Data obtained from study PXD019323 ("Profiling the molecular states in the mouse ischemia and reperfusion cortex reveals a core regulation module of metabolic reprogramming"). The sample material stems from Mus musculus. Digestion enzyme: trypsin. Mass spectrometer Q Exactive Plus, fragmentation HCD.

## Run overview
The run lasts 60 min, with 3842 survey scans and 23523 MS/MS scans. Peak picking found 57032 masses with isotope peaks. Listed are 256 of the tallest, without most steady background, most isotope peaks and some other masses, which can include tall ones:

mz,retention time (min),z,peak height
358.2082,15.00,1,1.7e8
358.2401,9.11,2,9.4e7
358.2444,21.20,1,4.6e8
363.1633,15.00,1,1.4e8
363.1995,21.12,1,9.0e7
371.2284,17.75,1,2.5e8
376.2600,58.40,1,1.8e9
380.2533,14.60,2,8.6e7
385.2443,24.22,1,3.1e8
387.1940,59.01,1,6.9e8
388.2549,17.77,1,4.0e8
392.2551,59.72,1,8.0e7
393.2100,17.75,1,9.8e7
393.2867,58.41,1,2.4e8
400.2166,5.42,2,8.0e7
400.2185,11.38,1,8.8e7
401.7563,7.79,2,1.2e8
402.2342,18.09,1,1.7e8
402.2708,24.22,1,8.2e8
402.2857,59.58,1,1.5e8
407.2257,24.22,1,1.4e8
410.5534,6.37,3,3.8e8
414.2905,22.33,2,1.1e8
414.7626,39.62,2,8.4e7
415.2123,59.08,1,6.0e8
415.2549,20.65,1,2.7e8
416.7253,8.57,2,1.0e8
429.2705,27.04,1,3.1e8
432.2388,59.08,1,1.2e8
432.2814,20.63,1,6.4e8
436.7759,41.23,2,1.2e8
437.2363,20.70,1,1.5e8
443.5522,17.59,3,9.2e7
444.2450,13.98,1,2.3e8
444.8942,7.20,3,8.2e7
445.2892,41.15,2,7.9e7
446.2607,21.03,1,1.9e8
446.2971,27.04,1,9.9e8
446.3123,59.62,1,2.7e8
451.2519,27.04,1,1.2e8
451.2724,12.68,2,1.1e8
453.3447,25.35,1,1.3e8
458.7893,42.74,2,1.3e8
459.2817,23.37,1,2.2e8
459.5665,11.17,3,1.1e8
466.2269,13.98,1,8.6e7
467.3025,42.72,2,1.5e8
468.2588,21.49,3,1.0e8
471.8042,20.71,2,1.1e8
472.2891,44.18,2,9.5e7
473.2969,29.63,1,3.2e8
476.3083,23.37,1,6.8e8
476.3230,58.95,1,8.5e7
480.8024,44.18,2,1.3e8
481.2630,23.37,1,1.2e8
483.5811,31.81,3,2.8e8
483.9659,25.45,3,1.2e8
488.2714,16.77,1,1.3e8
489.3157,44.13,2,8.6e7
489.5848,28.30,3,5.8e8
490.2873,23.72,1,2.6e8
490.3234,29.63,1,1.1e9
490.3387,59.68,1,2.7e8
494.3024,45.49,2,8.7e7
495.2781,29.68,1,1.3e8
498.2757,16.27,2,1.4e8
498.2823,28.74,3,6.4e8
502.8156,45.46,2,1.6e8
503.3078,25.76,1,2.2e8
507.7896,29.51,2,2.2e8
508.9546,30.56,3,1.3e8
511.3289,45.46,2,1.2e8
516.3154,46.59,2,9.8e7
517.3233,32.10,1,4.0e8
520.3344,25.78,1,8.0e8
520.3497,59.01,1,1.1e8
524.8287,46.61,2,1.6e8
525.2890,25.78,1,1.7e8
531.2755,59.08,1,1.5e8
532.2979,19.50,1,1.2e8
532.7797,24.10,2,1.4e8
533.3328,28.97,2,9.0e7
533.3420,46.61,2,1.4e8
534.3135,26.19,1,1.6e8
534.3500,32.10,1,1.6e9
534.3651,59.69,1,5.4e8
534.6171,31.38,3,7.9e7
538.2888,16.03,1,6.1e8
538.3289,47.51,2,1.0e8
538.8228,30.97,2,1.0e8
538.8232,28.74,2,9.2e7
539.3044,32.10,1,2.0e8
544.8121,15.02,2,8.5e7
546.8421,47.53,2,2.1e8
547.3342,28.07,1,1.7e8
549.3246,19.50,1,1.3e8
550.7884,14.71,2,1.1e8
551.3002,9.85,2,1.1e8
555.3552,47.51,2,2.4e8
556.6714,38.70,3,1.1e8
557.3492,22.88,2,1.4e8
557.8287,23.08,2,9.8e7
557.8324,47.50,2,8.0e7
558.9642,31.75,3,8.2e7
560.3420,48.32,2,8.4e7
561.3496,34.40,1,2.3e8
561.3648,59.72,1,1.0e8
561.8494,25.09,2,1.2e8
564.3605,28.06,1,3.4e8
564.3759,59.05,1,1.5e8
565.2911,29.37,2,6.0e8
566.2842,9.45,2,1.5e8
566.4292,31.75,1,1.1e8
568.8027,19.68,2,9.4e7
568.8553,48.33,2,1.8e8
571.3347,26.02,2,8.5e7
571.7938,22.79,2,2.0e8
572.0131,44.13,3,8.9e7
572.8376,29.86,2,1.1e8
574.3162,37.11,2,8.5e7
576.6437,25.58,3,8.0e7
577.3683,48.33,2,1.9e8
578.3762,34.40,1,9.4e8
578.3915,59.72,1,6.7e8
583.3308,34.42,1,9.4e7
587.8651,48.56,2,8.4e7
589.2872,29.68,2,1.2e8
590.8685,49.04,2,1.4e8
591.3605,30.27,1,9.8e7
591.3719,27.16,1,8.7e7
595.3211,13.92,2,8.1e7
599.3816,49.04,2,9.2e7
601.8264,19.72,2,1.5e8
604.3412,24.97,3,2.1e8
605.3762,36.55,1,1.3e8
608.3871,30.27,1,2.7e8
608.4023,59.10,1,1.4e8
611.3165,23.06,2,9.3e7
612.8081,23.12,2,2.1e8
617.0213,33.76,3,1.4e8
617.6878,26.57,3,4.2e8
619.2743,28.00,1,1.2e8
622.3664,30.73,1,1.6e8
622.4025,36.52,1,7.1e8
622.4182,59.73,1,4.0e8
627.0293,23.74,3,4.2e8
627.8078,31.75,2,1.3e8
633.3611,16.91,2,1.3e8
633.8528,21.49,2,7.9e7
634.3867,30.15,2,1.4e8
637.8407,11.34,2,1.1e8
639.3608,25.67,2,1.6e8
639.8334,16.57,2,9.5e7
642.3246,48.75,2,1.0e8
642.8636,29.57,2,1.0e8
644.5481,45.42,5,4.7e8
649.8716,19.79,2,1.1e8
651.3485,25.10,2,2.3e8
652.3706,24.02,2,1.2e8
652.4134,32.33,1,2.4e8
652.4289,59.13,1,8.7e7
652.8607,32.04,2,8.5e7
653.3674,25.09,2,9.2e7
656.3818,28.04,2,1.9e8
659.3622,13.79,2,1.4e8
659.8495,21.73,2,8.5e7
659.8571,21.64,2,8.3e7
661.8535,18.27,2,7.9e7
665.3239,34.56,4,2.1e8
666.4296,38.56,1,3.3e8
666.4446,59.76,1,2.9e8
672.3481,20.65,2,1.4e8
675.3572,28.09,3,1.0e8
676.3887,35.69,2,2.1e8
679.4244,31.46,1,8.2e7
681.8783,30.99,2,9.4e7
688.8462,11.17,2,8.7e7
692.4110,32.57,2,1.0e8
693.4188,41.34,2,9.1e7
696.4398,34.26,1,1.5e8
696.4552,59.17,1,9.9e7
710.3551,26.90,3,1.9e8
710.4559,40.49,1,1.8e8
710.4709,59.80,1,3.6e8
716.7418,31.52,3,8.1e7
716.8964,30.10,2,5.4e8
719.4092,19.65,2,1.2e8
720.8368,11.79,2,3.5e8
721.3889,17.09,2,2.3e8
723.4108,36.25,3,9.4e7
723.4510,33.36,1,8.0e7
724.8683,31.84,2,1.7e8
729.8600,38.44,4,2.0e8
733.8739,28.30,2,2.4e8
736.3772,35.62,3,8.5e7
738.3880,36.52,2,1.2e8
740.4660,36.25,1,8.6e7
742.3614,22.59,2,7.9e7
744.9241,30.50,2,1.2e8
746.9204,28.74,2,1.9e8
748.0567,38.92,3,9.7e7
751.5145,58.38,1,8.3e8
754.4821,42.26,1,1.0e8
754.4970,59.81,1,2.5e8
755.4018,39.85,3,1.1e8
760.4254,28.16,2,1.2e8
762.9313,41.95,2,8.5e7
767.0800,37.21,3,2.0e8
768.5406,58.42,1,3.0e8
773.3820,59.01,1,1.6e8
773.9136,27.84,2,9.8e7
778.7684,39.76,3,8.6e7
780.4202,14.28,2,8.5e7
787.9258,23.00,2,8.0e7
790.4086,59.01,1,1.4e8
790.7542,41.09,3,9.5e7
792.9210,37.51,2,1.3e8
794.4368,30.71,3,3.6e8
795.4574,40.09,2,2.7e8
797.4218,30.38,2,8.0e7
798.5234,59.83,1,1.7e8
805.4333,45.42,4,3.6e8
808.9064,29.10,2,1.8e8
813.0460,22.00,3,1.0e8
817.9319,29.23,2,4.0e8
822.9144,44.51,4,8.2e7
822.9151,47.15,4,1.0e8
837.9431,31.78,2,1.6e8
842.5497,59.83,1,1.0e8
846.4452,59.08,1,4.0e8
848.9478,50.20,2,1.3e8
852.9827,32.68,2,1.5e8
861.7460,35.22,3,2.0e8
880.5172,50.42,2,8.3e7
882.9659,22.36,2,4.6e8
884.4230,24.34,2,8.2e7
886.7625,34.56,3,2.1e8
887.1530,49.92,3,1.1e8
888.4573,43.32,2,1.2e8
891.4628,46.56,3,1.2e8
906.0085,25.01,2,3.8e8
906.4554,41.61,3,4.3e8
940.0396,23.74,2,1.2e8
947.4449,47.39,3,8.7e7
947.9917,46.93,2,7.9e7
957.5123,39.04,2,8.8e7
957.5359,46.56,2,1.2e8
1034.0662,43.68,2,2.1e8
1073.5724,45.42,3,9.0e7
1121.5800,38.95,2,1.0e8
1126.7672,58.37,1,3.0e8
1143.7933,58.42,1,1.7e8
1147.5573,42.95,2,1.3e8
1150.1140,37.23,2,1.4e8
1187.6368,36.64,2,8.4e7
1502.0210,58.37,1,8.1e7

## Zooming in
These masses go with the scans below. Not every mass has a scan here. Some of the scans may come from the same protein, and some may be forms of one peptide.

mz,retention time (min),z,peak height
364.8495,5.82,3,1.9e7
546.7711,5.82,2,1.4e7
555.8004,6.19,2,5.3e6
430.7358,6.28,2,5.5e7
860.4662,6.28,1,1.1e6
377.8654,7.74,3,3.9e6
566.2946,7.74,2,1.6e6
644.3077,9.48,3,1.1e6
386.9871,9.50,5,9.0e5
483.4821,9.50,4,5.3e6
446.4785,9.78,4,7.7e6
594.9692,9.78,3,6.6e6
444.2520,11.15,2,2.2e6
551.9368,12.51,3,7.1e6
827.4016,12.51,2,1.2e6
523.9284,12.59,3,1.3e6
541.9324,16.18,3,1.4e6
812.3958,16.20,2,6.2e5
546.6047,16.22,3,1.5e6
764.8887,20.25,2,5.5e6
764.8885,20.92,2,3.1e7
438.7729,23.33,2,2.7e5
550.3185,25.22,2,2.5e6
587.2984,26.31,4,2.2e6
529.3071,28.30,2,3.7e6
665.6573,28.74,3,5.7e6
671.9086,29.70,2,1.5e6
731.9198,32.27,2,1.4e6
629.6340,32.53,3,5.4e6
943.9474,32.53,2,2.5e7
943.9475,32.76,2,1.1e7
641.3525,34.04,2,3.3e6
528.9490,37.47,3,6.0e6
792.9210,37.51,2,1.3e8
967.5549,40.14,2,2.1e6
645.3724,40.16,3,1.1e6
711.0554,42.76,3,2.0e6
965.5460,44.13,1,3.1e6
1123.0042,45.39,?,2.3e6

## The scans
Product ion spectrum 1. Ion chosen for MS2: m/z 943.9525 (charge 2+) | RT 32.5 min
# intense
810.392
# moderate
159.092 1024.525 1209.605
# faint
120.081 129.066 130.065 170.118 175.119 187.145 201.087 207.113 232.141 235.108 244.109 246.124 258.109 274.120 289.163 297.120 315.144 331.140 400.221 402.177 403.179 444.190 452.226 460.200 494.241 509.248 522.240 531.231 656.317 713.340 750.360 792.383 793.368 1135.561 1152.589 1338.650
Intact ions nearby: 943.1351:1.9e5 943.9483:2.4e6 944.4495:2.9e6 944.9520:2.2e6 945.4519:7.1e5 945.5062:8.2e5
Assignment: FSWGAEGQK[+86.0368]PGFGYGGR
ID confidence: 90%
Identified fragments:
120.081  Imm-F
129.066  int(GA)
159.092  Imm-W
175.119  y1
201.087  int(AE)
207.113  a2
232.141  y2
235.108  b2
244.109  int(WG)
246.124  int(SW-CO)
258.109  int(GAE)
274.120  int(SW)
289.163  y3
315.144  int(WGA)
331.140  int(SWG)
400.221  int(GQK[+86.0368])
402.177  int(SWGA)
403.179  b3-H2O
444.190  int(WGAE)
452.226  y4
460.200  b4-H2O
509.248  y5
522.240  int(PGFGY)
656.317  y6
713.340  y7
793.368  y8-NH3
810.392  y8
1024.525  y9
1135.561  y10-NH3
1152.589  y10
1209.605  y11
1338.650  y12

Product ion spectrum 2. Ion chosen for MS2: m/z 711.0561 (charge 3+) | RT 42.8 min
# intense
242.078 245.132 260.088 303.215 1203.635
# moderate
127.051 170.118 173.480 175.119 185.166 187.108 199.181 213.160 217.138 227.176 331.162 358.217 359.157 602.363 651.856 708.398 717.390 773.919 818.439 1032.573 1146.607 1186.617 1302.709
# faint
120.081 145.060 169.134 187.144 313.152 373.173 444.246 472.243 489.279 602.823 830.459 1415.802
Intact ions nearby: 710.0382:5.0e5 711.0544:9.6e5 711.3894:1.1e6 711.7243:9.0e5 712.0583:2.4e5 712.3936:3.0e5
Assignment: GSDVIIMLVGNK[+86.0368]TDLADKR
ID confidence: 90%
Identified fragments:
127.051  b2-H2O
145.060  b2
175.119  y1
185.166  int(VI-CO)
199.181  int(II-CO)
213.160  int(VI)
217.138  int(IM-CO)
227.176  int(II)
242.078  b3-H2O
245.132  int(IM)
260.088  b3
303.215  y2
331.162  a4
358.217  int(IIM)
359.157  b4
444.246  a5
472.243  b5
489.279  y4
602.363  y5
651.856  y11++
708.398  y12++
717.390  y6
773.919  y13++
818.439  y7
830.459  y14++
1032.573  y8
1146.607  y9
1186.617  y10-NH3
1203.635  y10
1302.709  y11
1415.802  y12

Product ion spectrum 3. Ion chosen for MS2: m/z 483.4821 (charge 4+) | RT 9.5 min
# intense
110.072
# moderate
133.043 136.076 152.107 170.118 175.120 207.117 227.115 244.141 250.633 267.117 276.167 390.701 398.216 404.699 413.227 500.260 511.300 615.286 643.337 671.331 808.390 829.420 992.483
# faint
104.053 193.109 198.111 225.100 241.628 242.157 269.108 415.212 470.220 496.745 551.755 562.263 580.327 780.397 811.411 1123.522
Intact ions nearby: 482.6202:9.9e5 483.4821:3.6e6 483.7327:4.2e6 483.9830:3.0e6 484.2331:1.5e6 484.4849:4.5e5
Assignment: SRPGLC[+57.0215]HMYK[+86.0368]DSHTR
ID confidence: 90%
Identified fragments:
104.053  Imm-M
110.072  Imm-H
133.043  Imm-C(cam)
136.076  Imm-Y
175.120  y1
198.111  y3-H2O++
207.117  y3++
225.100  int(SH)
227.115  b2-NH3
241.628  y4-H2O++
244.141  b2
250.633  y4++
269.108  int(HM)
276.167  y2
398.216  b4
404.699  b7++
413.227  y3
415.212  y6++
470.220  b8++
496.745  y7++
500.260  y4
511.300  b5
551.755  b9++
562.263  y8++
615.286  y5
643.337  a6
671.331  b6
780.397  a7
808.390  b7
811.411  y6-H2O
829.420  y6
992.483  y7
1123.522  y8

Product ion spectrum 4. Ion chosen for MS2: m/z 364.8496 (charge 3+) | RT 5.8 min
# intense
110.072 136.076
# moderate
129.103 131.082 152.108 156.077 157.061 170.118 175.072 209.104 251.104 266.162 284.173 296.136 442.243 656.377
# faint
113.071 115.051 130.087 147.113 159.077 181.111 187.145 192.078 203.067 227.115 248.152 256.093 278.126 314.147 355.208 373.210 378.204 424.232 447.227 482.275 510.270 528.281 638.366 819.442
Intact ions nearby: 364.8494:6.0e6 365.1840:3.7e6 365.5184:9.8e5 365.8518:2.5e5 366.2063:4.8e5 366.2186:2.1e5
Assignment: ASDYK[+86.0368]SAHK
ID confidence: 90%
Identified fragments:
110.072  Imm-H
129.103  y1-H2O
130.087  y1-NH3
131.082  a2
136.076  Imm-Y
147.113  y1
159.077  b2
175.072  int(SD-CO)
181.111  int(AH-CO)
203.067  int(SD)
209.104  int(AH)
256.093  b3-H2O
266.162  y2-H2O
278.126  int(SAH-H2O)
284.173  y2
296.136  int(SAH)
355.208  y3
373.210  int(K[+86.0368]SA)
378.204  int(YK[+86.0368])
424.232  y4-H2O
442.243  y4
510.270  int(K[+86.0368]SAH)
638.366  y5-H2O
656.377  y5
819.442  y6

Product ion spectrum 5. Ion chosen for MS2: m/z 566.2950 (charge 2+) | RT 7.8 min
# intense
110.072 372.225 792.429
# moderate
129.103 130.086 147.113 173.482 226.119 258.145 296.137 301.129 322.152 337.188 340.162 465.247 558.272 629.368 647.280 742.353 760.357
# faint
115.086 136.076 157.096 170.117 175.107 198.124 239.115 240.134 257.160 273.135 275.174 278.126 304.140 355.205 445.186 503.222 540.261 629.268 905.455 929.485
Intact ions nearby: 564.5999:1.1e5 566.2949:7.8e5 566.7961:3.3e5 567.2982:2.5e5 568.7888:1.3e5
Assignment: TTHYGSLPQK
ID confidence: 99%
Identified fragments:
110.072  Imm-H
129.103  y1-H2O
130.086  y1-NH3
136.076  Imm-Y
147.113  y1
175.107  a2
198.124  int(PQ-CO)
226.119  int(PQ)
239.115  int(TH)
257.160  y2-H2O
258.145  y2-NH3
273.135  int(HY-CO)
275.174  y2
301.129  int(HY)
322.152  b3-H2O
340.162  b3
372.225  y3
445.186  int(HYGS)
465.247  y8++
503.222  b4
629.268  b6-H2O
629.368  y6
647.280  b6
742.353  b7-H2O
760.357  b7
792.429  y7
929.485  y8

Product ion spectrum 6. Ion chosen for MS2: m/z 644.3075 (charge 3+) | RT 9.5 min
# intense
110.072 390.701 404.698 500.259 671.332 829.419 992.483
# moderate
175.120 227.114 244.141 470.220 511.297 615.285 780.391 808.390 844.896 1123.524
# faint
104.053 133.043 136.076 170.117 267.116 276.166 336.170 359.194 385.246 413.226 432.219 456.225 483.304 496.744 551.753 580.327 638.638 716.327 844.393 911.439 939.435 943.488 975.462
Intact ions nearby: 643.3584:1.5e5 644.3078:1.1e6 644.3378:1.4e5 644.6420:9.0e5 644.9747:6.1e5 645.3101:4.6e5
Same neutral mass as scan 3, at another charge and at about the same time. Shared peaks include scan 3's y2, y3, y4, y5, y6, y7, y7++ and y8.
Assignment: SRPGLC[+57.0215]HMYK[+86.0368]DSHTR
ID confidence: 90%
Identified fragments:
104.053  Imm-M
110.072  Imm-H
133.043  Imm-C(cam)
136.076  Imm-Y
175.120  y1
227.114  b2-NH3
244.141  b2
276.166  y2
336.170  b6++
404.698  b7++
413.226  y3
470.220  b8++
483.304  a5
496.744  y7++
500.259  y4
511.297  b5
551.753  b9++
615.285  y5
638.638  parent-NH3+++
671.332  b6
716.327  b11++
780.391  a7
808.390  b7
829.419  y6
844.393  y13++
844.896  y13++ iso1
911.439  a8
939.435  b8
975.462  y7-NH3
992.483  y7
1123.524  y8

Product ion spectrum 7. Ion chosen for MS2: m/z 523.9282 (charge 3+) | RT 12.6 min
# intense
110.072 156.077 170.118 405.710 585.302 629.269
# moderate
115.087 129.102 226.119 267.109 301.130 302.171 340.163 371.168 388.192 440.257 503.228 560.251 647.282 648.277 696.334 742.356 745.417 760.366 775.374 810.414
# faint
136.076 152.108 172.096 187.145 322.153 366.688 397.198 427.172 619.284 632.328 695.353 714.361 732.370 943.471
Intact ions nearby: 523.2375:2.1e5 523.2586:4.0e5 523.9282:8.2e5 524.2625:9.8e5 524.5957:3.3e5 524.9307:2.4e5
Compared with scan 5, the neutral mass is about 438.19 Da heavier. Shared peaks include scan 5's b3, b4, b6 and b7. Moved by the same mass: that scan's y1 to 585.302 (y4 here), y3 to 810.414 (y6 here).
Assignment: TTHYGSLPQK[+86.0368]SQH
ID confidence: 90%
Identified fragments:
110.072  Imm-H
136.076  Imm-Y
156.077  y1
226.119  int(PQ)
267.109  y2-NH3
301.130  int(HY)
302.171  int(K[+86.0368]S)
322.153  b3-H2O
340.163  b3
371.168  y3
397.198  y6-NH3++
405.710  y6++
503.228  b4
560.251  b5
585.302  y4
619.284  a6
629.269  b6-H2O
647.282  b6
695.353  y5-H2O
696.334  y5-NH3
732.370  a7
742.356  b7-H2O
760.366  b7
810.414  y6

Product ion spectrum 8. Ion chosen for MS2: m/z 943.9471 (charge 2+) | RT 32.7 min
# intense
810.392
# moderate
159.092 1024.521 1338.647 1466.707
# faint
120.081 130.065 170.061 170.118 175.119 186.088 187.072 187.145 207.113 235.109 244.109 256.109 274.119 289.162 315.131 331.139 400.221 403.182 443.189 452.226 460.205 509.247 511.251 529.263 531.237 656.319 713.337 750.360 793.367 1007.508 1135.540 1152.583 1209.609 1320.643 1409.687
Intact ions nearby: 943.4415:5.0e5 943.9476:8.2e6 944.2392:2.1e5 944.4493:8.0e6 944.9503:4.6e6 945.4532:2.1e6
Same precursor as scan 1 and at about the same time. The peaks in common include scan 1's y5, y6, y7, y8, y9, y10, y11 and y12.
Assignment: FSWGAEGQK[+86.0368]PGFGYGGR
ID confidence: 90%
Identified fragments:
120.081  Imm-F
159.092  Imm-W
175.119  y1
186.088  int(GQ)
187.072  int(EG)
207.113  a2
235.109  b2
244.109  int(WG)
256.109  int(SW-H2O)
274.119  int(SW)
289.162  y3
315.131  int(EGQ)
331.139  int(SWG)
400.221  int(GQK[+86.0368])
403.182  b3-H2O
452.226  y4
509.247  y5
529.263  int(EGQK[+86.0368])
531.237  b5-H2O
656.319  y6
713.337  y7
793.367  y8-NH3
810.392  y8
1024.521  y9
1152.583  y10
1209.609  y11
1320.643  y12-H2O
1338.647  y12
1409.687  y13
1466.707  y14

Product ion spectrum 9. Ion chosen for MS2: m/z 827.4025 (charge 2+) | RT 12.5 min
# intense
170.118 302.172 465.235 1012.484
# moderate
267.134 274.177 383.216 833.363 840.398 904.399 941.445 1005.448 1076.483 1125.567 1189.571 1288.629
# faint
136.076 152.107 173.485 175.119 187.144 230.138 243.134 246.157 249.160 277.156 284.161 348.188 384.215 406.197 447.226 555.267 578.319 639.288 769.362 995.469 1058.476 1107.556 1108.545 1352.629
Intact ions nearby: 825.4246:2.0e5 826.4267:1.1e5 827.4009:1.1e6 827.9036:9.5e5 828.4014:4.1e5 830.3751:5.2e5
Assignment: SK[+86.0368]YLATASTM[+15.9949]DHAR
ID confidence: 90%
Identified fragments:
136.076  Imm-Y
175.119  y1
246.157  y2
249.160  int(YL-CO)
274.177  a2
277.156  int(YL)
284.161  b2-H2O
302.172  b2
383.216  y3
447.226  b3-H2O
465.235  b3
578.319  b4
769.362  y7-CH4SO
833.363  y7
840.398  y8-CH4SO
904.399  y8
941.445  y9-CH4SO
1005.448  y9
1012.484  y10-CH4SO
1058.476  y10-H2O
1076.483  y10
1125.567  y11-CH4SO
1189.571  y11
1288.629  y12-CH4SO
1352.629  y12

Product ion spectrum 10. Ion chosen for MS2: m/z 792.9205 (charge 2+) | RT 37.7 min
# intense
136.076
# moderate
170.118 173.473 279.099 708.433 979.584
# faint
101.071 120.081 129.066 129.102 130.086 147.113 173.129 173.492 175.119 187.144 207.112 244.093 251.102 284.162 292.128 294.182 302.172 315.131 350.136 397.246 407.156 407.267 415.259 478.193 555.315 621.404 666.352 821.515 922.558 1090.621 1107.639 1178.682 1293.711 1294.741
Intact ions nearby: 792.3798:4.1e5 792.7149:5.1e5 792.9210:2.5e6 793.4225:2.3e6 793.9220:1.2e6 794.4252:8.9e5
Assignment: GAYDAQGTLSK[+86.0368]IFK
ID confidence: 90%
Identified fragments:
101.071  a2
120.081  Imm-F
129.066  b2
129.102  y1-H2O
130.086  y1-NH3
136.076  Imm-Y
147.113  y1
251.102  int(YD-CO)
279.099  int(YD)
284.162  int(SK[+86.0368]-H2O)
292.128  b3
294.182  y2
302.172  int(SK[+86.0368])
315.131  int(DAQ)
350.136  int(AYD)
397.246  int(LSK[+86.0368]-H2O)
407.156  b4
407.267  y3
415.259  int(LSK[+86.0368])
478.193  b5
621.404  y4
708.433  y5
821.515  y6
922.558  y7
979.584  y8
1090.621  y9-NH3
1107.639  y9
1178.682  y10
1293.711  y11

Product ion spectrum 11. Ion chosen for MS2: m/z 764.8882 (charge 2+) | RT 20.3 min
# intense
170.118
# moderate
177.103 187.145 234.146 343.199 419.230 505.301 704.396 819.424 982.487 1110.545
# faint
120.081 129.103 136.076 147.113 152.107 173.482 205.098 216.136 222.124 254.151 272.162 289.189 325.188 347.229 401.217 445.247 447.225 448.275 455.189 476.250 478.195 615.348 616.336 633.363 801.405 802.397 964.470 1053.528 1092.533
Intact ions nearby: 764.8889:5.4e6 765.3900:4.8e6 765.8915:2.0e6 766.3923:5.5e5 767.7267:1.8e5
Assignment: GFK[+86.0368]GAYDAQGTLSK
ID confidence: 90%
Identified fragments:
120.081  Imm-F
129.103  y1-H2O
136.076  Imm-Y
147.113  y1
177.103  a2
205.098  b2
216.136  y2-H2O
234.146  y2
272.162  int(K[+86.0368]G)
343.199  int(K[+86.0368]GA)
347.229  y3
401.217  b3-H2O
419.230  b3
448.275  y4
476.250  b4
478.195  int(YDAQ)
505.301  y5
615.348  y6-H2O
616.336  y6-NH3
633.363  y6
704.396  y7
802.397  y8-NH3
819.424  y8
964.470  y9-H2O
982.487  y9
1053.528  y10
1092.533  y11-H2O
1110.545  y11

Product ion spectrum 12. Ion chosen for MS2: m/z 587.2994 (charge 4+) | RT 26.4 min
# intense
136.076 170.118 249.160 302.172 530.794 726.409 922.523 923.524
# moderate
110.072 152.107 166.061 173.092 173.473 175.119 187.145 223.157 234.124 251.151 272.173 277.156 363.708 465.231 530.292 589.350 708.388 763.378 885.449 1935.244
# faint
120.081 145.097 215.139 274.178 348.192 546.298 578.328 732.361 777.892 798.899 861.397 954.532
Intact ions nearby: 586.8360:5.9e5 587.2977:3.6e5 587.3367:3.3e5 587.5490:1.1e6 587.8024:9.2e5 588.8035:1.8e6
Assignment: SK[+86.0368]YLATASTMDHARHGFLPR isolated at M+1
ID confidence: 40%
Identified fragments:
110.072  Imm-H
120.081  Imm-F
136.076  Imm-Y
175.119  y1
272.173  y2
274.178  a2
302.172  b2
348.192  int(YLA)
363.708  y6++
465.231  b3
578.328  b4
589.350  y5
726.409  y6

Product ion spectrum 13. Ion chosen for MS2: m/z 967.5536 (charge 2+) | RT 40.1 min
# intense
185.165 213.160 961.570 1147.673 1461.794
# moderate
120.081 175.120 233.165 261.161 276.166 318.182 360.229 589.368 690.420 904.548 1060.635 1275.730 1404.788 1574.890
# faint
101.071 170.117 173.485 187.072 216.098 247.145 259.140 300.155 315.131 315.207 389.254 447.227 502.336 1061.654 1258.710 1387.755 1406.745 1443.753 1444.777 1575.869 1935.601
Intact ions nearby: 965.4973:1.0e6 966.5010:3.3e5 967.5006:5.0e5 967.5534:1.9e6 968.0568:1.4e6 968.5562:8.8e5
Assignment: LVFLGEQSVGK[+86.0368]TSLITR
ID confidence: 90%
Identified fragments:
101.071  Imm-Q
120.081  Imm-F
175.120  y1
185.165  a2
187.072  int(GE)
213.160  b2
216.098  int(QS)
233.165  int(FL-CO)
247.145  int(VF)
259.140  y2-NH3
261.161  int(FL)
276.166  y2
300.155  int(LGE)
315.131  int(GEQ)
318.182  int(FLG)
360.229  b3
389.254  y3
447.227  int(FLGE)
502.336  y4
589.368  y5
690.420  y6
904.548  y7
961.570  y8
1060.635  y9
1147.673  y10
1258.710  y11-NH3
1275.730  y11
1387.755  y12-NH3
1444.777  y13-NH3
1461.794  y13
1574.890  y14

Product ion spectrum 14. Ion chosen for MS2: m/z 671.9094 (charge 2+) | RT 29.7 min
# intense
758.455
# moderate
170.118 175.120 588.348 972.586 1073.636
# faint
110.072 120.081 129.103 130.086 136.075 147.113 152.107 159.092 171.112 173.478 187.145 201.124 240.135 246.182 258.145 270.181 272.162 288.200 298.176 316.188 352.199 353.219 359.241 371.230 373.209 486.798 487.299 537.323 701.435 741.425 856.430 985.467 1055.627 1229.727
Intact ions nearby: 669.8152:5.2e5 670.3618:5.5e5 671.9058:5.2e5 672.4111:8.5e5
Assignment: LGVTK[+86.0368]GLTQALR
ID confidence: 90%
Identified fragments:
171.112  b2
175.120  y1
201.124  int(VT)
240.135  int(GVT-H2O)
258.145  int(GVT)
270.181  b3
272.162  int(K[+86.0368]G)
298.176  int(TK[+86.0368]-H2O)
316.188  int(TK[+86.0368])
353.219  b4-H2O
359.241  y3
371.230  b4
373.209  int(TK[+86.0368]G)
486.798  y8++
487.299  y4
537.323  y9++
588.348  y5
701.435  y6
741.425  y7-NH3
758.455  y7
972.586  y8
1073.636  y9
1229.727  y11

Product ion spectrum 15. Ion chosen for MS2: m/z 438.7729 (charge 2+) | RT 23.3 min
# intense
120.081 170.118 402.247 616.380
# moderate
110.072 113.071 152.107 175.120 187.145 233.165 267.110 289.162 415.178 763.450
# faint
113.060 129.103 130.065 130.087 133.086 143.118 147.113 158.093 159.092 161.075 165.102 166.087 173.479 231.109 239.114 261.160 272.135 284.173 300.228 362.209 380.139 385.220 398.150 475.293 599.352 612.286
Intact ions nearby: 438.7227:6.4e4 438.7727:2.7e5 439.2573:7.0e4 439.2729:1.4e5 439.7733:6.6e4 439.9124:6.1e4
Assignment: IFK[+86.0368]LGGR
ID confidence: 90%
Identified fragments:
120.081  Imm-F
158.093  y1-NH3
175.120  y1
233.165  a2
261.160  b2
272.135  y3-NH3
289.162  y3
362.209  int(FK[+86.0368])
385.220  y4-NH3
402.247  y4
475.293  b3
599.352  y5-NH3
616.380  y5
763.450  y6

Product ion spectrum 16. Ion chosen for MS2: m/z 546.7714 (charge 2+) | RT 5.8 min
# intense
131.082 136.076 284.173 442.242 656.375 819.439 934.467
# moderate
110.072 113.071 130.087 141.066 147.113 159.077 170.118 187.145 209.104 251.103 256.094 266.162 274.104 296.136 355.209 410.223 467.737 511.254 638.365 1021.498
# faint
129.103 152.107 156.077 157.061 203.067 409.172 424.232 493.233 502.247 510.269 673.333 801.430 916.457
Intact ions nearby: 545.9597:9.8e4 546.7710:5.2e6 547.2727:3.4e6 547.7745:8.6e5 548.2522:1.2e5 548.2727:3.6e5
Same neutral mass as scan 4, at another charge and at about the same time. The peaks in common include that scan's b2, y1, y2, y3, y4, y5 and y6.
Assignment: ASDYK[+86.0368]SAHK
ID confidence: 90%
Identified fragments:
110.072  Imm-H
129.103  y1-H2O
130.087  y1-NH3
131.082  a2
136.076  Imm-Y
141.066  b2-H2O
147.113  y1
159.077  b2
203.067  int(SD)
209.104  int(AH)
256.094  b3-H2O
266.162  y2-H2O
274.104  b3
284.173  y2
296.136  int(SAH)
355.209  y3
410.223  y6++
424.232  y4-H2O
442.242  y4
467.737  y7++
493.233  int(DYK[+86.0368])
502.247  y8-H2O++
510.269  int(K[+86.0368]SAH)
511.254  y8++
638.365  y5-H2O
656.375  y5
801.430  y6-H2O
819.439  y6
916.457  y7-H2O
934.467  y7
1021.498  y8

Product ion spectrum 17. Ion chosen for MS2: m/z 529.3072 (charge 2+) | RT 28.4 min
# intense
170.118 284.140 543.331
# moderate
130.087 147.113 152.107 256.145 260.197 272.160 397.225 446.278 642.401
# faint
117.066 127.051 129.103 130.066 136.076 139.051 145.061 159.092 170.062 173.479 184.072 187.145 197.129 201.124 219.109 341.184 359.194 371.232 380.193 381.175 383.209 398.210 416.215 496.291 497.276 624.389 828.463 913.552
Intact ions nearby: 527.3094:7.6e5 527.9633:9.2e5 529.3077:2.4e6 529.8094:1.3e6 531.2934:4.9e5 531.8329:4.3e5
Assignment: GSGK[+86.0368]VPWLK
ID confidence: 90%
Identified fragments:
117.066  a2
127.051  b2-H2O
129.103  y1-H2O
130.087  y1-NH3
145.061  b2
147.113  y1
159.092  Imm-W
184.072  b3-H2O
197.129  int(VP)
256.145  int(PW-CO)
260.197  y2
272.160  int(GK[+86.0368])
284.140  int(PW)
341.184  int(SGK[+86.0368]-H2O)
359.194  int(SGK[+86.0368])
371.232  int(GK[+86.0368]V)
383.209  int(VPW)
397.225  int(PWL)
416.215  b4
446.278  y3
496.291  int(VPWL)
497.276  b5-H2O
543.331  y4
642.401  y5
913.552  y7

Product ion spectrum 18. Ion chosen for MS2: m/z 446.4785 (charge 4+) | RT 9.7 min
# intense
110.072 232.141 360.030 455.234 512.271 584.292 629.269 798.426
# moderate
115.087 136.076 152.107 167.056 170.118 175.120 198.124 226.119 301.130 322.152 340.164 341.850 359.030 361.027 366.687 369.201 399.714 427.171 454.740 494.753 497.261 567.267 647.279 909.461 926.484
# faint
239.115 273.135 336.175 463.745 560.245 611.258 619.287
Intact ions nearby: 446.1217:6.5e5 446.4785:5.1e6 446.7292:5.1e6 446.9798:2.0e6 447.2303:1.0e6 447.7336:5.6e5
Against scan 7, this peptide measures about 213.12 Da heavier. Shared peaks include that scan's b3, b5 and b6. Shifted by that mass, divided by the ion's charge: that scan's y1 to 369.201 (y3 here), y3 to 584.292 (y5 here), y4 to 798.426 (y6 here), y6++ to 512.271 (y8++ here).
Assignment: TTHYGSLPQK[+86.0368]SQHGR
ID confidence: 90%
Identified fragments:
110.072  Imm-H
136.076  Imm-Y
175.120  y1
198.124  int(PQ-CO)
226.119  int(PQ)
232.141  y2
239.115  int(TH)
273.135  int(HY-CO)
301.130  int(HY)
322.152  b3-H2O
340.164  b3
341.850  y8+++
369.201  y3
399.714  y6++
454.740  y7-H2O++
455.234  y7-NH3++
463.745  y7++
497.261  y4
512.271  y8++
560.245  b5
567.267  y5-NH3
584.292  y5
619.287  a6
629.269  b6-H2O
647.279  b6
798.426  y6
909.461  y7-NH3
926.484  y7

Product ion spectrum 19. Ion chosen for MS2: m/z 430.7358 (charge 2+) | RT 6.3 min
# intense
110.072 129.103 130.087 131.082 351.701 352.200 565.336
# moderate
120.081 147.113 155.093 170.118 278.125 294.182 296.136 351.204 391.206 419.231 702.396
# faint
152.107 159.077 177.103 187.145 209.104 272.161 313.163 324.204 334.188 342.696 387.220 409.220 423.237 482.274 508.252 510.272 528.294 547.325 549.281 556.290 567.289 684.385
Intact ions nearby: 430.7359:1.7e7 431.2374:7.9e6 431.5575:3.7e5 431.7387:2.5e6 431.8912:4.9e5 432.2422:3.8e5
Assignment: SAHK[+86.0368]GFK
ID confidence: 90%
Identified fragments:
110.072  Imm-H
120.081  Imm-F
129.103  y1-H2O
130.087  y1-NH3
131.082  a2
147.113  y1
159.077  b2
209.104  int(AH)
272.161  int(K[+86.0368]G)
278.125  b3-H2O
294.182  y2
296.136  b3
324.204  int(HK[+86.0368]-CO)
351.204  y3
351.701  y5++
352.200  int(HK[+86.0368])
387.220  y6++
409.220  int(HK[+86.0368]G)
419.231  int(K[+86.0368]GF)
423.237  int(AHK[+86.0368])
482.274  a4
510.272  b4
547.325  y4-H2O
549.281  b5-H2O
556.290  int(HK[+86.0368]GF)
565.336  y4
567.289  b5
702.396  y5

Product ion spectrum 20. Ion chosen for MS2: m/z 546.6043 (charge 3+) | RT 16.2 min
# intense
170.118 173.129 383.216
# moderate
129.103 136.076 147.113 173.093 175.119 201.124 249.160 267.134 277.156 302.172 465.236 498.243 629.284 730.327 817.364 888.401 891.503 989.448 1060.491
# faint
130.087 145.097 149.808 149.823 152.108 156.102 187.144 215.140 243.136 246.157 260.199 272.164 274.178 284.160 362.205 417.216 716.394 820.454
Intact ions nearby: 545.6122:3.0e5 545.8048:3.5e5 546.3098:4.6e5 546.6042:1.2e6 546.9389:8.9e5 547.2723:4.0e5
Against scan 9, the neutral mass is about 16.00 Da lighter. Recurring here: that scan's b2, b3, y1, y2 and y3. Shifted by that mass: that scan's y7 to 817.364, y8 to 888.401, y9 to 989.448, y10 to 1060.491.
Assignment: SK[+86.0368]YLATASTMDHAR
ID confidence: 90%
Identified fragments:
136.076  Imm-Y
145.097  int(AT-CO)
173.093  int(AT)
175.119  y1
246.157  y2
249.160  int(YL-CO)
274.178  a2
277.156  int(YL)
284.160  b2-H2O
302.172  b2
383.216  y3
465.236  b3
498.243  y4
629.284  y5
730.327  y6
817.364  y7
888.401  y8
989.448  y9
1060.491  y10

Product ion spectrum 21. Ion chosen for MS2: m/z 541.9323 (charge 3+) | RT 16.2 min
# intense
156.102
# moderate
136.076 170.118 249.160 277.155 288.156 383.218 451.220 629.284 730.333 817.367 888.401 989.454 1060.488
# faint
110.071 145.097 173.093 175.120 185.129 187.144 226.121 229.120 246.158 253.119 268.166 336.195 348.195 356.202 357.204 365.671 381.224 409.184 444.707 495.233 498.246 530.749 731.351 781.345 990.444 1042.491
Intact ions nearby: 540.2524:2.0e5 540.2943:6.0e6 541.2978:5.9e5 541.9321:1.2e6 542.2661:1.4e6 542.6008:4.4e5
Against scan 20, the neutral mass is about 14.02 Da lighter. The peaks in common include scan 20's y3, y4, y5, y6, y7, y8, y9 and y10. Moved by the same mass: scan 20's b2 to 288.156, b3 to 451.220.
Assignment: SK[+72.0211]YLATASTMDHAR
ID confidence: 90%
Identified fragments:
110.071  Imm-H
136.076  Imm-Y
145.097  int(AT-CO)
173.093  int(AT)
175.120  y1
185.129  int(LA)
246.158  y2
249.160  int(YL-CO)
277.155  int(YL)
288.156  b2
348.195  int(YLA)
365.671  y6++
383.218  y3
409.184  y7++
444.707  y8++
451.220  b3
495.233  y9++
498.246  y4
530.749  y10++
629.284  y5
730.333  y6
817.367  y7
888.401  y8
989.454  y9
1042.491  y10-H2O
1060.488  y10

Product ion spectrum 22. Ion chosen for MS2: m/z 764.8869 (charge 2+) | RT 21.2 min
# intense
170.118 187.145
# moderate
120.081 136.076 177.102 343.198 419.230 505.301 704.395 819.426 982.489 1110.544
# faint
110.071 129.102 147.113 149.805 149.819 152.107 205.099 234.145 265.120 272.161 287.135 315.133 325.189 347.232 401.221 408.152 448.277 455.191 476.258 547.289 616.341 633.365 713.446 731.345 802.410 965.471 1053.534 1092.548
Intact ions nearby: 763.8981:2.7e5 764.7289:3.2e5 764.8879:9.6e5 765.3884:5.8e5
Same precursor as scan 11. The peaks in common include that scan's y4, y5, y6, y7, y8, y9, y10 and y11.
Assignment: GFK[+86.0368]GAYDAQGTLSK
ID confidence: 90%
Identified fragments:
120.081  Imm-F
129.102  y1-H2O
136.076  Imm-Y
147.113  y1
177.102  a2
205.099  b2
234.145  y2
272.161  int(K[+86.0368]G)
287.135  int(QGT)
315.133  int(DAQ)
343.198  int(K[+86.0368]GA)
347.232  y3
401.221  b3-H2O
419.230  b3
448.277  y4
476.258  b4
505.301  y5
547.289  b5
616.341  y6-NH3
633.365  y6
704.395  y7
819.426  y8
965.471  y9-NH3
982.489  y9
1053.534  y10
1092.548  y11-H2O
1110.544  y11

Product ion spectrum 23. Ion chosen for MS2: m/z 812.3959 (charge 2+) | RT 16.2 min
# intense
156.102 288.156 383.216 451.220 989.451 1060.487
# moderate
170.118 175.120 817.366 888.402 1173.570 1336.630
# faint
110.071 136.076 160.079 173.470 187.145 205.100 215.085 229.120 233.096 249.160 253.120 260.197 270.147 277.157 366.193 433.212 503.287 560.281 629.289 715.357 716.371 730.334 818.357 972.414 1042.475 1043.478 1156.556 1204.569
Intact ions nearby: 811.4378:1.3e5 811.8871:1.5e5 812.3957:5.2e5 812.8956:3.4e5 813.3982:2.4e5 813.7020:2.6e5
The same neutral mass as scan 21, in a different charge state and at about the same time. Shared peaks include scan 21's y1, y3, y5, y6, y7, y8, y9 and y10.
Assignment: SK[+72.0211]YLATASTMDHAR
ID confidence: 90%
Identified fragments:
110.071  Imm-H
136.076  Imm-Y
175.120  y1
205.100  int(TM-CO)
215.085  int(TM-H2O)
233.096  int(TM)
249.160  int(YL-CO)
270.147  b2-H2O
277.157  int(YL)
288.156  b2
366.193  y3-NH3
383.216  y3
433.212  b3-H2O
451.220  b3
629.289  y5
730.334  y6
817.366  y7
888.402  y8
989.451  y9
1042.475  y10-H2O
1043.478  y10-H2O iso1
1060.487  y10
1156.556  y11-NH3
1173.570  y11
1336.630  y12

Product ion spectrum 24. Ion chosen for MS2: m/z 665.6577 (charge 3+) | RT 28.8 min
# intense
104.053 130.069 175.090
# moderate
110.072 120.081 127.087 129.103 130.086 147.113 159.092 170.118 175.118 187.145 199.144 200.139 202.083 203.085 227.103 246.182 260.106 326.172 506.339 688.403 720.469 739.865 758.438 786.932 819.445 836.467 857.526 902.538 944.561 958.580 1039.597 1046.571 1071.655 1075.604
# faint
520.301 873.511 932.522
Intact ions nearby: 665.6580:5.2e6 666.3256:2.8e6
Assignment: MASNLDC[+57.0215]QMSHK[+86.0368]FLVK
ID confidence: 90%
Identified fragments:
104.053  Imm-M
110.072  Imm-H
120.081  Imm-F
129.103  y1-H2O
130.086  y1-NH3
147.113  y1
175.090  a2
202.083  int(SN)
203.085  b2
246.182  y2
260.106  int(QM)
506.339  y4
720.469  y5
739.865  y11++
857.526  y6
944.561  y7
1075.604  y8

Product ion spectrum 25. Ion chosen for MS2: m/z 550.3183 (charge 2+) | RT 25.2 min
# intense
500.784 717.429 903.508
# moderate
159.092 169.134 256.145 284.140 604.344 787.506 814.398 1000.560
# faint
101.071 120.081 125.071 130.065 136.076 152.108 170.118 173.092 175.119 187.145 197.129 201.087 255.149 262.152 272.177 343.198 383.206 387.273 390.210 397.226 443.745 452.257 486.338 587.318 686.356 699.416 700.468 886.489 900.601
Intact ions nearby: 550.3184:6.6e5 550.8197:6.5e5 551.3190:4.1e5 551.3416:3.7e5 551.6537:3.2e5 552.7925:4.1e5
Assignment: VPWLK[+86.0368]QSR
ID confidence: 90%
Identified fragments:
101.071  Imm-Q
159.092  Imm-W
169.134  a2
175.119  y1
197.129  b2
256.145  int(PW-CO)
262.152  y2
284.140  int(PW)
343.198  int(K[+86.0368]Q)
383.206  b3
390.210  y3
397.226  int(PWL)
443.745  y6-NH3++
452.257  y6++
500.784  y7++
587.318  y4-NH3
604.344  y4
699.416  y5-H2O
717.429  y5
886.489  y6-NH3
903.508  y6
1000.560  y7

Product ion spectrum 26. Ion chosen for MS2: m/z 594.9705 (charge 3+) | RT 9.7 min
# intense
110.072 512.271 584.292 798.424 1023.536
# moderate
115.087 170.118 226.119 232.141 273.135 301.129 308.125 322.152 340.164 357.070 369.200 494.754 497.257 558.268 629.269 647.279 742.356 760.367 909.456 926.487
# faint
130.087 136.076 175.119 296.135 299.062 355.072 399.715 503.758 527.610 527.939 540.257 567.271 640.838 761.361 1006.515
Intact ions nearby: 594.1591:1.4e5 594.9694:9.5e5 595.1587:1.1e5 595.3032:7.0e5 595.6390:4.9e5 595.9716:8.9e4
Same neutral mass as scan 18, in a different charge state and at about the same time. Shared peaks include scan 18's y2, y3, y4, y5, y6, y6++, y7 and y8++.
Assignment: TTHYGSLPQK[+86.0368]SQHGR
ID confidence: 90%
Identified fragments:
110.072  Imm-H
136.076  Imm-Y
175.119  y1
226.119  int(PQ)
232.141  y2
273.135  int(HY-CO)
301.129  int(HY)
308.125  int(YGS)
322.152  b3-H2O
340.164  b3
369.200  y3
399.715  y6++
497.257  y4
503.758  y8-NH3++
512.271  y8++
567.271  y5-NH3
584.292  y5
629.269  b6-H2O
640.838  y11++
647.279  b6
742.356  b7-H2O
760.367  b7
798.424  y6
909.456  y7-NH3
926.487  y7
1006.515  y8-NH3
1023.536  y8

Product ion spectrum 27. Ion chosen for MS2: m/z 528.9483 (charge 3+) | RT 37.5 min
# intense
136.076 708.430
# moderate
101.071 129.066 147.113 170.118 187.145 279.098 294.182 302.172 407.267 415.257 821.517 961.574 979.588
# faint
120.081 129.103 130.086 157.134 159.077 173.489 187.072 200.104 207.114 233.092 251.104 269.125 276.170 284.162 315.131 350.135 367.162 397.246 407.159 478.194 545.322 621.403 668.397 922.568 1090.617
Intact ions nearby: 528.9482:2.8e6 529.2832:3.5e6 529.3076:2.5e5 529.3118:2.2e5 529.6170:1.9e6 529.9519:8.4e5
Same neutral mass as scan 10, in a different charge state and at about the same time. The peaks in common include that scan's y1, y2, y3, y4, y5, y6, y7 and y8.
Assignment: GAYDAQGTLSK[+86.0368]IFK
ID confidence: 90%
Identified fragments:
101.071  a2
120.081  Imm-F
129.066  b2
129.103  y1-H2O
130.086  y1-NH3
136.076  Imm-Y
147.113  y1
159.077  int(GT)
187.072  int(DA)
200.104  int(AQ)
251.104  int(YD-CO)
276.170  y2-H2O
279.098  int(YD)
284.162  int(SK[+86.0368]-H2O)
294.182  y2
302.172  int(SK[+86.0368])
315.131  int(DAQ)
350.135  int(AYD)
397.246  int(LSK[+86.0368]-H2O)
407.159  b4
407.267  y3
415.257  int(LSK[+86.0368])
478.194  b5
545.322  y9-H2O++
621.403  y4
708.430  y5
821.517  y6
922.568  y7
961.574  y8-H2O
979.588  y8
1090.617  y9-NH3

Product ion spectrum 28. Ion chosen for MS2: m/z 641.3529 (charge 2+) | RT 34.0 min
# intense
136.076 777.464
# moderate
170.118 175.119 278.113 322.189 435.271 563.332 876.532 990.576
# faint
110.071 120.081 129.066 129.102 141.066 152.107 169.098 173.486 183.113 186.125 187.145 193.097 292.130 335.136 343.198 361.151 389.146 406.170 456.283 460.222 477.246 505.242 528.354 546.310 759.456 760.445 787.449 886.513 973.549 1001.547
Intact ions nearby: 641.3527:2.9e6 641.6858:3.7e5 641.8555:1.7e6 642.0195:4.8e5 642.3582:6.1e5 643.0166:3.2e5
Assignment: AGYNVK[+86.0368]QLFR
ID confidence: 90%
Identified fragments:
120.081  Imm-F
129.066  b2
136.076  Imm-Y
175.119  y1
278.113  int(YN)
292.130  b3
322.189  y2
335.136  int(GYN)
343.198  int(K[+86.0368]Q)
389.146  b4-NH3
406.170  b4
435.271  y3
456.283  int(K[+86.0368]QL)
477.246  a5
505.242  b5
546.310  y4-NH3
563.332  y4
760.445  y5-NH3
777.464  y5
876.532  y6
973.549  y7-NH3
990.576  y7

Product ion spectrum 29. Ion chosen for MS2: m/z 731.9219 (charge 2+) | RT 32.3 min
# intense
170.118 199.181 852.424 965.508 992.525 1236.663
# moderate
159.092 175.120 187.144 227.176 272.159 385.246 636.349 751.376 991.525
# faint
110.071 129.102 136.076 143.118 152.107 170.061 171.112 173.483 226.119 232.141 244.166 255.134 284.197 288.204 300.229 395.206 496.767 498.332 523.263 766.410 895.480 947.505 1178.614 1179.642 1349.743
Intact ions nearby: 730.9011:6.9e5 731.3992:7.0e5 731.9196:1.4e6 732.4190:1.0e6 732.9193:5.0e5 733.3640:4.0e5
Assignment: ILGK[+86.0368]LTDIQYGR
ID confidence: 90%
Identified fragments:
136.076  Imm-Y
143.118  int(LG-CO)
171.112  int(LG)
175.120  y1
199.181  a2
227.176  b2
232.141  y2
244.166  int(GK[+86.0368]-CO)
272.159  int(GK[+86.0368])
284.197  b3
385.246  int(LGK[+86.0368])
395.206  y3
498.332  b4
523.263  y4
636.349  y5
751.376  y6
852.424  y7
947.505  y8-H2O
965.508  y8
1179.642  y9
1236.663  y10
1349.743  y11

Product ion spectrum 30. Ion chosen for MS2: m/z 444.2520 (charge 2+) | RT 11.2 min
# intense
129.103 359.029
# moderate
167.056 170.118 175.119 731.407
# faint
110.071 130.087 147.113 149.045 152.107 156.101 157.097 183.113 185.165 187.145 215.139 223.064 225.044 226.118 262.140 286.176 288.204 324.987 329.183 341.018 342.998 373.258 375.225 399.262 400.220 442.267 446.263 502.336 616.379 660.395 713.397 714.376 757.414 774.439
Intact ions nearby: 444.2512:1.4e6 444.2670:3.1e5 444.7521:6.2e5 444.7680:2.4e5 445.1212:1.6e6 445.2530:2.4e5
Assignment: GVDNK[+86.0368]IR
ID confidence: 90%
Identified fragments:
129.103  a2
157.097  b2
175.119  y1
288.204  y2
442.267  int(NK[+86.0368]I)
502.336  y3
616.379  y4
713.397  y5-H2O
714.376  y5-NH3
731.407  y5

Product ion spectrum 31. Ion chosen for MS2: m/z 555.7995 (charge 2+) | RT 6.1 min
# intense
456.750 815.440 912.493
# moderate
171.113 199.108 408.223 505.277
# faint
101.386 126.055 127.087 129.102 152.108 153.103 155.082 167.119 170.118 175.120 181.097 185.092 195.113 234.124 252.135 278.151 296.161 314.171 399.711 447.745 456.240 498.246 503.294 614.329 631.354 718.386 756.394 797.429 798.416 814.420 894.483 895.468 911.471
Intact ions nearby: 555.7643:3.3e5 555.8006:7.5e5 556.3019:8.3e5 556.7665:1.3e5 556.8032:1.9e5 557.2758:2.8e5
Assignment: TPPPSQGK[+86.0368]GR
ID confidence: 90%
Identified fragments:
167.119  int(PP-CO)
171.113  a2
175.120  y1
181.097  b2-H2O
185.092  int(PS)
195.113  int(PP)
199.108  b2
278.151  b3-H2O
296.161  b3
399.711  y7-NH3++
408.223  y7++
447.745  y8-H2O++
456.750  y8++
503.294  y4
505.277  y9++
614.329  y5-NH3
631.354  y5
718.386  y6
797.429  y7-H2O
798.416  y7-NH3
815.440  y7
894.483  y8-H2O
895.468  y8-NH3
912.493  y8

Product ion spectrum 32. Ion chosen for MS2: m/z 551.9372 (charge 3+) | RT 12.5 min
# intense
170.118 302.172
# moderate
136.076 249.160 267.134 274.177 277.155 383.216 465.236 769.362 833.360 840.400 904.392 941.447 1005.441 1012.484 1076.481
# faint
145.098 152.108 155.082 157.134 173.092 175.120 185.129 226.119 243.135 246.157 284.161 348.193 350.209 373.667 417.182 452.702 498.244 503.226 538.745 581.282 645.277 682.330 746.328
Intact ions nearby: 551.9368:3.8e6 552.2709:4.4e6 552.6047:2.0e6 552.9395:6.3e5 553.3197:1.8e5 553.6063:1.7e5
The same neutral mass as scan 9, at another charge and at about the same time. Recurring here: scan 9's b3, y1, y2, y3, y7, y8, y9 and y10.
Assignment: SK[+86.0368]YLATASTM[+15.9949]DHAR
ID confidence: 90%
Identified fragments:
136.076  Imm-Y
145.098  int(AT-CO)
155.082  int(AT-H2O)
157.134  int(LA-CO)
173.092  int(AT)
175.120  y1
185.129  int(LA)
246.157  y2
249.160  int(YL-CO)
274.177  a2
277.155  int(YL)
284.161  b2-H2O
302.172  b2
348.193  int(YLA)
373.667  y6++
383.216  y3
417.182  y7++
452.702  y8++
465.236  b3
498.244  y4
503.226  y9++
538.745  y10++
581.282  y5-CH4SO
645.277  y5
682.330  y6-CH4SO
746.328  y6
769.362  y7-CH4SO
833.360  y7
840.400  y8-CH4SO
904.392  y8
941.447  y9-CH4SO
1005.441  y9
1012.484  y10-CH4SO
1076.481  y10

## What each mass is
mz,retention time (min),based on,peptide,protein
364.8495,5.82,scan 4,ASDYK[+86.0368]SAHK,Mbp (or a close relative)
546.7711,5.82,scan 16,ASDYK[+86.0368]SAHK,Mbp (or a close relative)
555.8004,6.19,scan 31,TPPPSQGK[+86.0368]GR,Mbp
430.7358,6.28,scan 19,SAHK[+86.0368]GFK,Mbp (or a close relative)
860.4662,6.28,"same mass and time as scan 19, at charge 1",SAHK[+86.0368]GFK,Mbp (or a close relative)
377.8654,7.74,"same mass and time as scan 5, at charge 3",TTHYGSLPQK,Mbp (or a close relative)
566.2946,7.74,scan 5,TTHYGSLPQK,Mbp (or a close relative)
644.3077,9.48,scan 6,SRPGLC[+57.0215]HMYK[+86.0368]DSHTR,Mbp
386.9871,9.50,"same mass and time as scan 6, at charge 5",SRPGLC[+57.0215]HMYK[+86.0368]DSHTR,Mbp
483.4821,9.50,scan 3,SRPGLC[+57.0215]HMYK[+86.0368]DSHTR,Mbp
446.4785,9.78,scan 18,TTHYGSLPQK[+86.0368]SQHGR,Mbp (or a close relative)
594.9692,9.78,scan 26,TTHYGSLPQK[+86.0368]SQHGR,Mbp (or a close relative)
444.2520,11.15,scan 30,GVDNK[+86.0368]IR,Bcat1
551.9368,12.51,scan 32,SK[+86.0368]YLATASTM[+15.9949]DHAR,Mbp (or a close relative)
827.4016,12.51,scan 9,SK[+86.0368]YLATASTM[+15.9949]DHAR,Mbp (or a close relative)
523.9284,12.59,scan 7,TTHYGSLPQK[+86.0368]SQH,Mbp (or a close relative)
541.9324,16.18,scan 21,SK[+72.0211]YLATASTMDHAR,Mbp (or a close relative)
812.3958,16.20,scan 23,SK[+72.0211]YLATASTMDHAR,Mbp (or a close relative)
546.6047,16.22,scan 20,SK[+86.0368]YLATASTMDHAR,Mbp (or a close relative)
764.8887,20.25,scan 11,GFK[+86.0368]GAYDAQGTLSK,Mbp (or a close relative)
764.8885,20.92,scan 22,GFK[+86.0368]GAYDAQGTLSK,Mbp (or a close relative)
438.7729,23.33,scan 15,IFK[+86.0368]LGGR,Mbp (or a close relative)
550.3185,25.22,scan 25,VPWLK[+86.0368]QSR,Mbp
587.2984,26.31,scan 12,SK[+86.0368]YLATASTMDHARHGFLPR isolated at M+1 (only a guess),"Mbp (or a close relative), if the peptide is right"
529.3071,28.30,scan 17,GSGK[+86.0368]VPWLK,Mbp
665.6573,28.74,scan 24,MASNLDC[+57.0215]QMSHK[+86.0368]FLVK,RIKEN cDNA D430041D05 gene (A0A2R8VKG2)
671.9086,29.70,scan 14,LGVTK[+86.0368]GLTQALR,RIKEN cDNA D430041D05 gene (A0A2R8VKG2)
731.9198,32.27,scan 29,ILGK[+86.0368]LTDIQYGR,Bcat1
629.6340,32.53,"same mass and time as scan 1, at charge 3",FSWGAEGQK[+86.0368]PGFGYGGR,Mbp (or a close relative)
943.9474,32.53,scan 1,FSWGAEGQK[+86.0368]PGFGYGGR,Mbp (or a close relative)
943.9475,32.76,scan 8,FSWGAEGQK[+86.0368]PGFGYGGR,Mbp (or a close relative)
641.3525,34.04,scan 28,AGYNVK[+86.0368]QLFR,Rab6a
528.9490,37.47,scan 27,GAYDAQGTLSK[+86.0368]IFK,Mbp (or a close relative)
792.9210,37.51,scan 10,GAYDAQGTLSK[+86.0368]IFK,Mbp (or a close relative)
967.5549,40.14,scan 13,LVFLGEQSVGK[+86.0368]TSLITR,Rab6a (or a close relative)
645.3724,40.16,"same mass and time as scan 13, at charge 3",LVFLGEQSVGK[+86.0368]TSLITR,Rab6a (or a close relative)
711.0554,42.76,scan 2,GSDVIIMLVGNK[+86.0368]TDLADKR,Rab6a (or a close relative)
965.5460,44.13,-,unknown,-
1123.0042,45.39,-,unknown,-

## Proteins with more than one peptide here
- Scans 1, 3, 4, 5, 6, 7, 8, 9, 10, 11, 15, 16, 17, 18, 19, 20, 21, 22, 23, 25, 26, 27, 31 and 32: 14 peptides of Isoform 4 of Myelin basic protein (Mbp, P04370-4). These scans cover residues 11-24, 54-65, 74-103, 122-131 and 138-184 of its 195 residues. 10 of the peptides could also come from a close relative. Scan 12 may belong here too.
- Scans 2, 13 and 28: 3 peptides of Ras-related protein Rab-6A (Rab6a, P35279). These scans cover residues 16-32, 116-134 and 159-168 of its 208 residues. 2 of the peptides could also come from a close relative.
- Scans 14 and 24: 2 peptides of RIKEN cDNA D430041D05 gene (D430041D05Rik, A0A2R8VKG2). These scans cover residues 1066-1081 and 1099-1110 of its 2099 residues.
- Scans 29 and 30: 2 peptides of Branched-chain-amino-acid aminotransferase, cytosolic (Bcat1, P24288). These scans cover residues 103-109 and 365-376 of its 386 residues.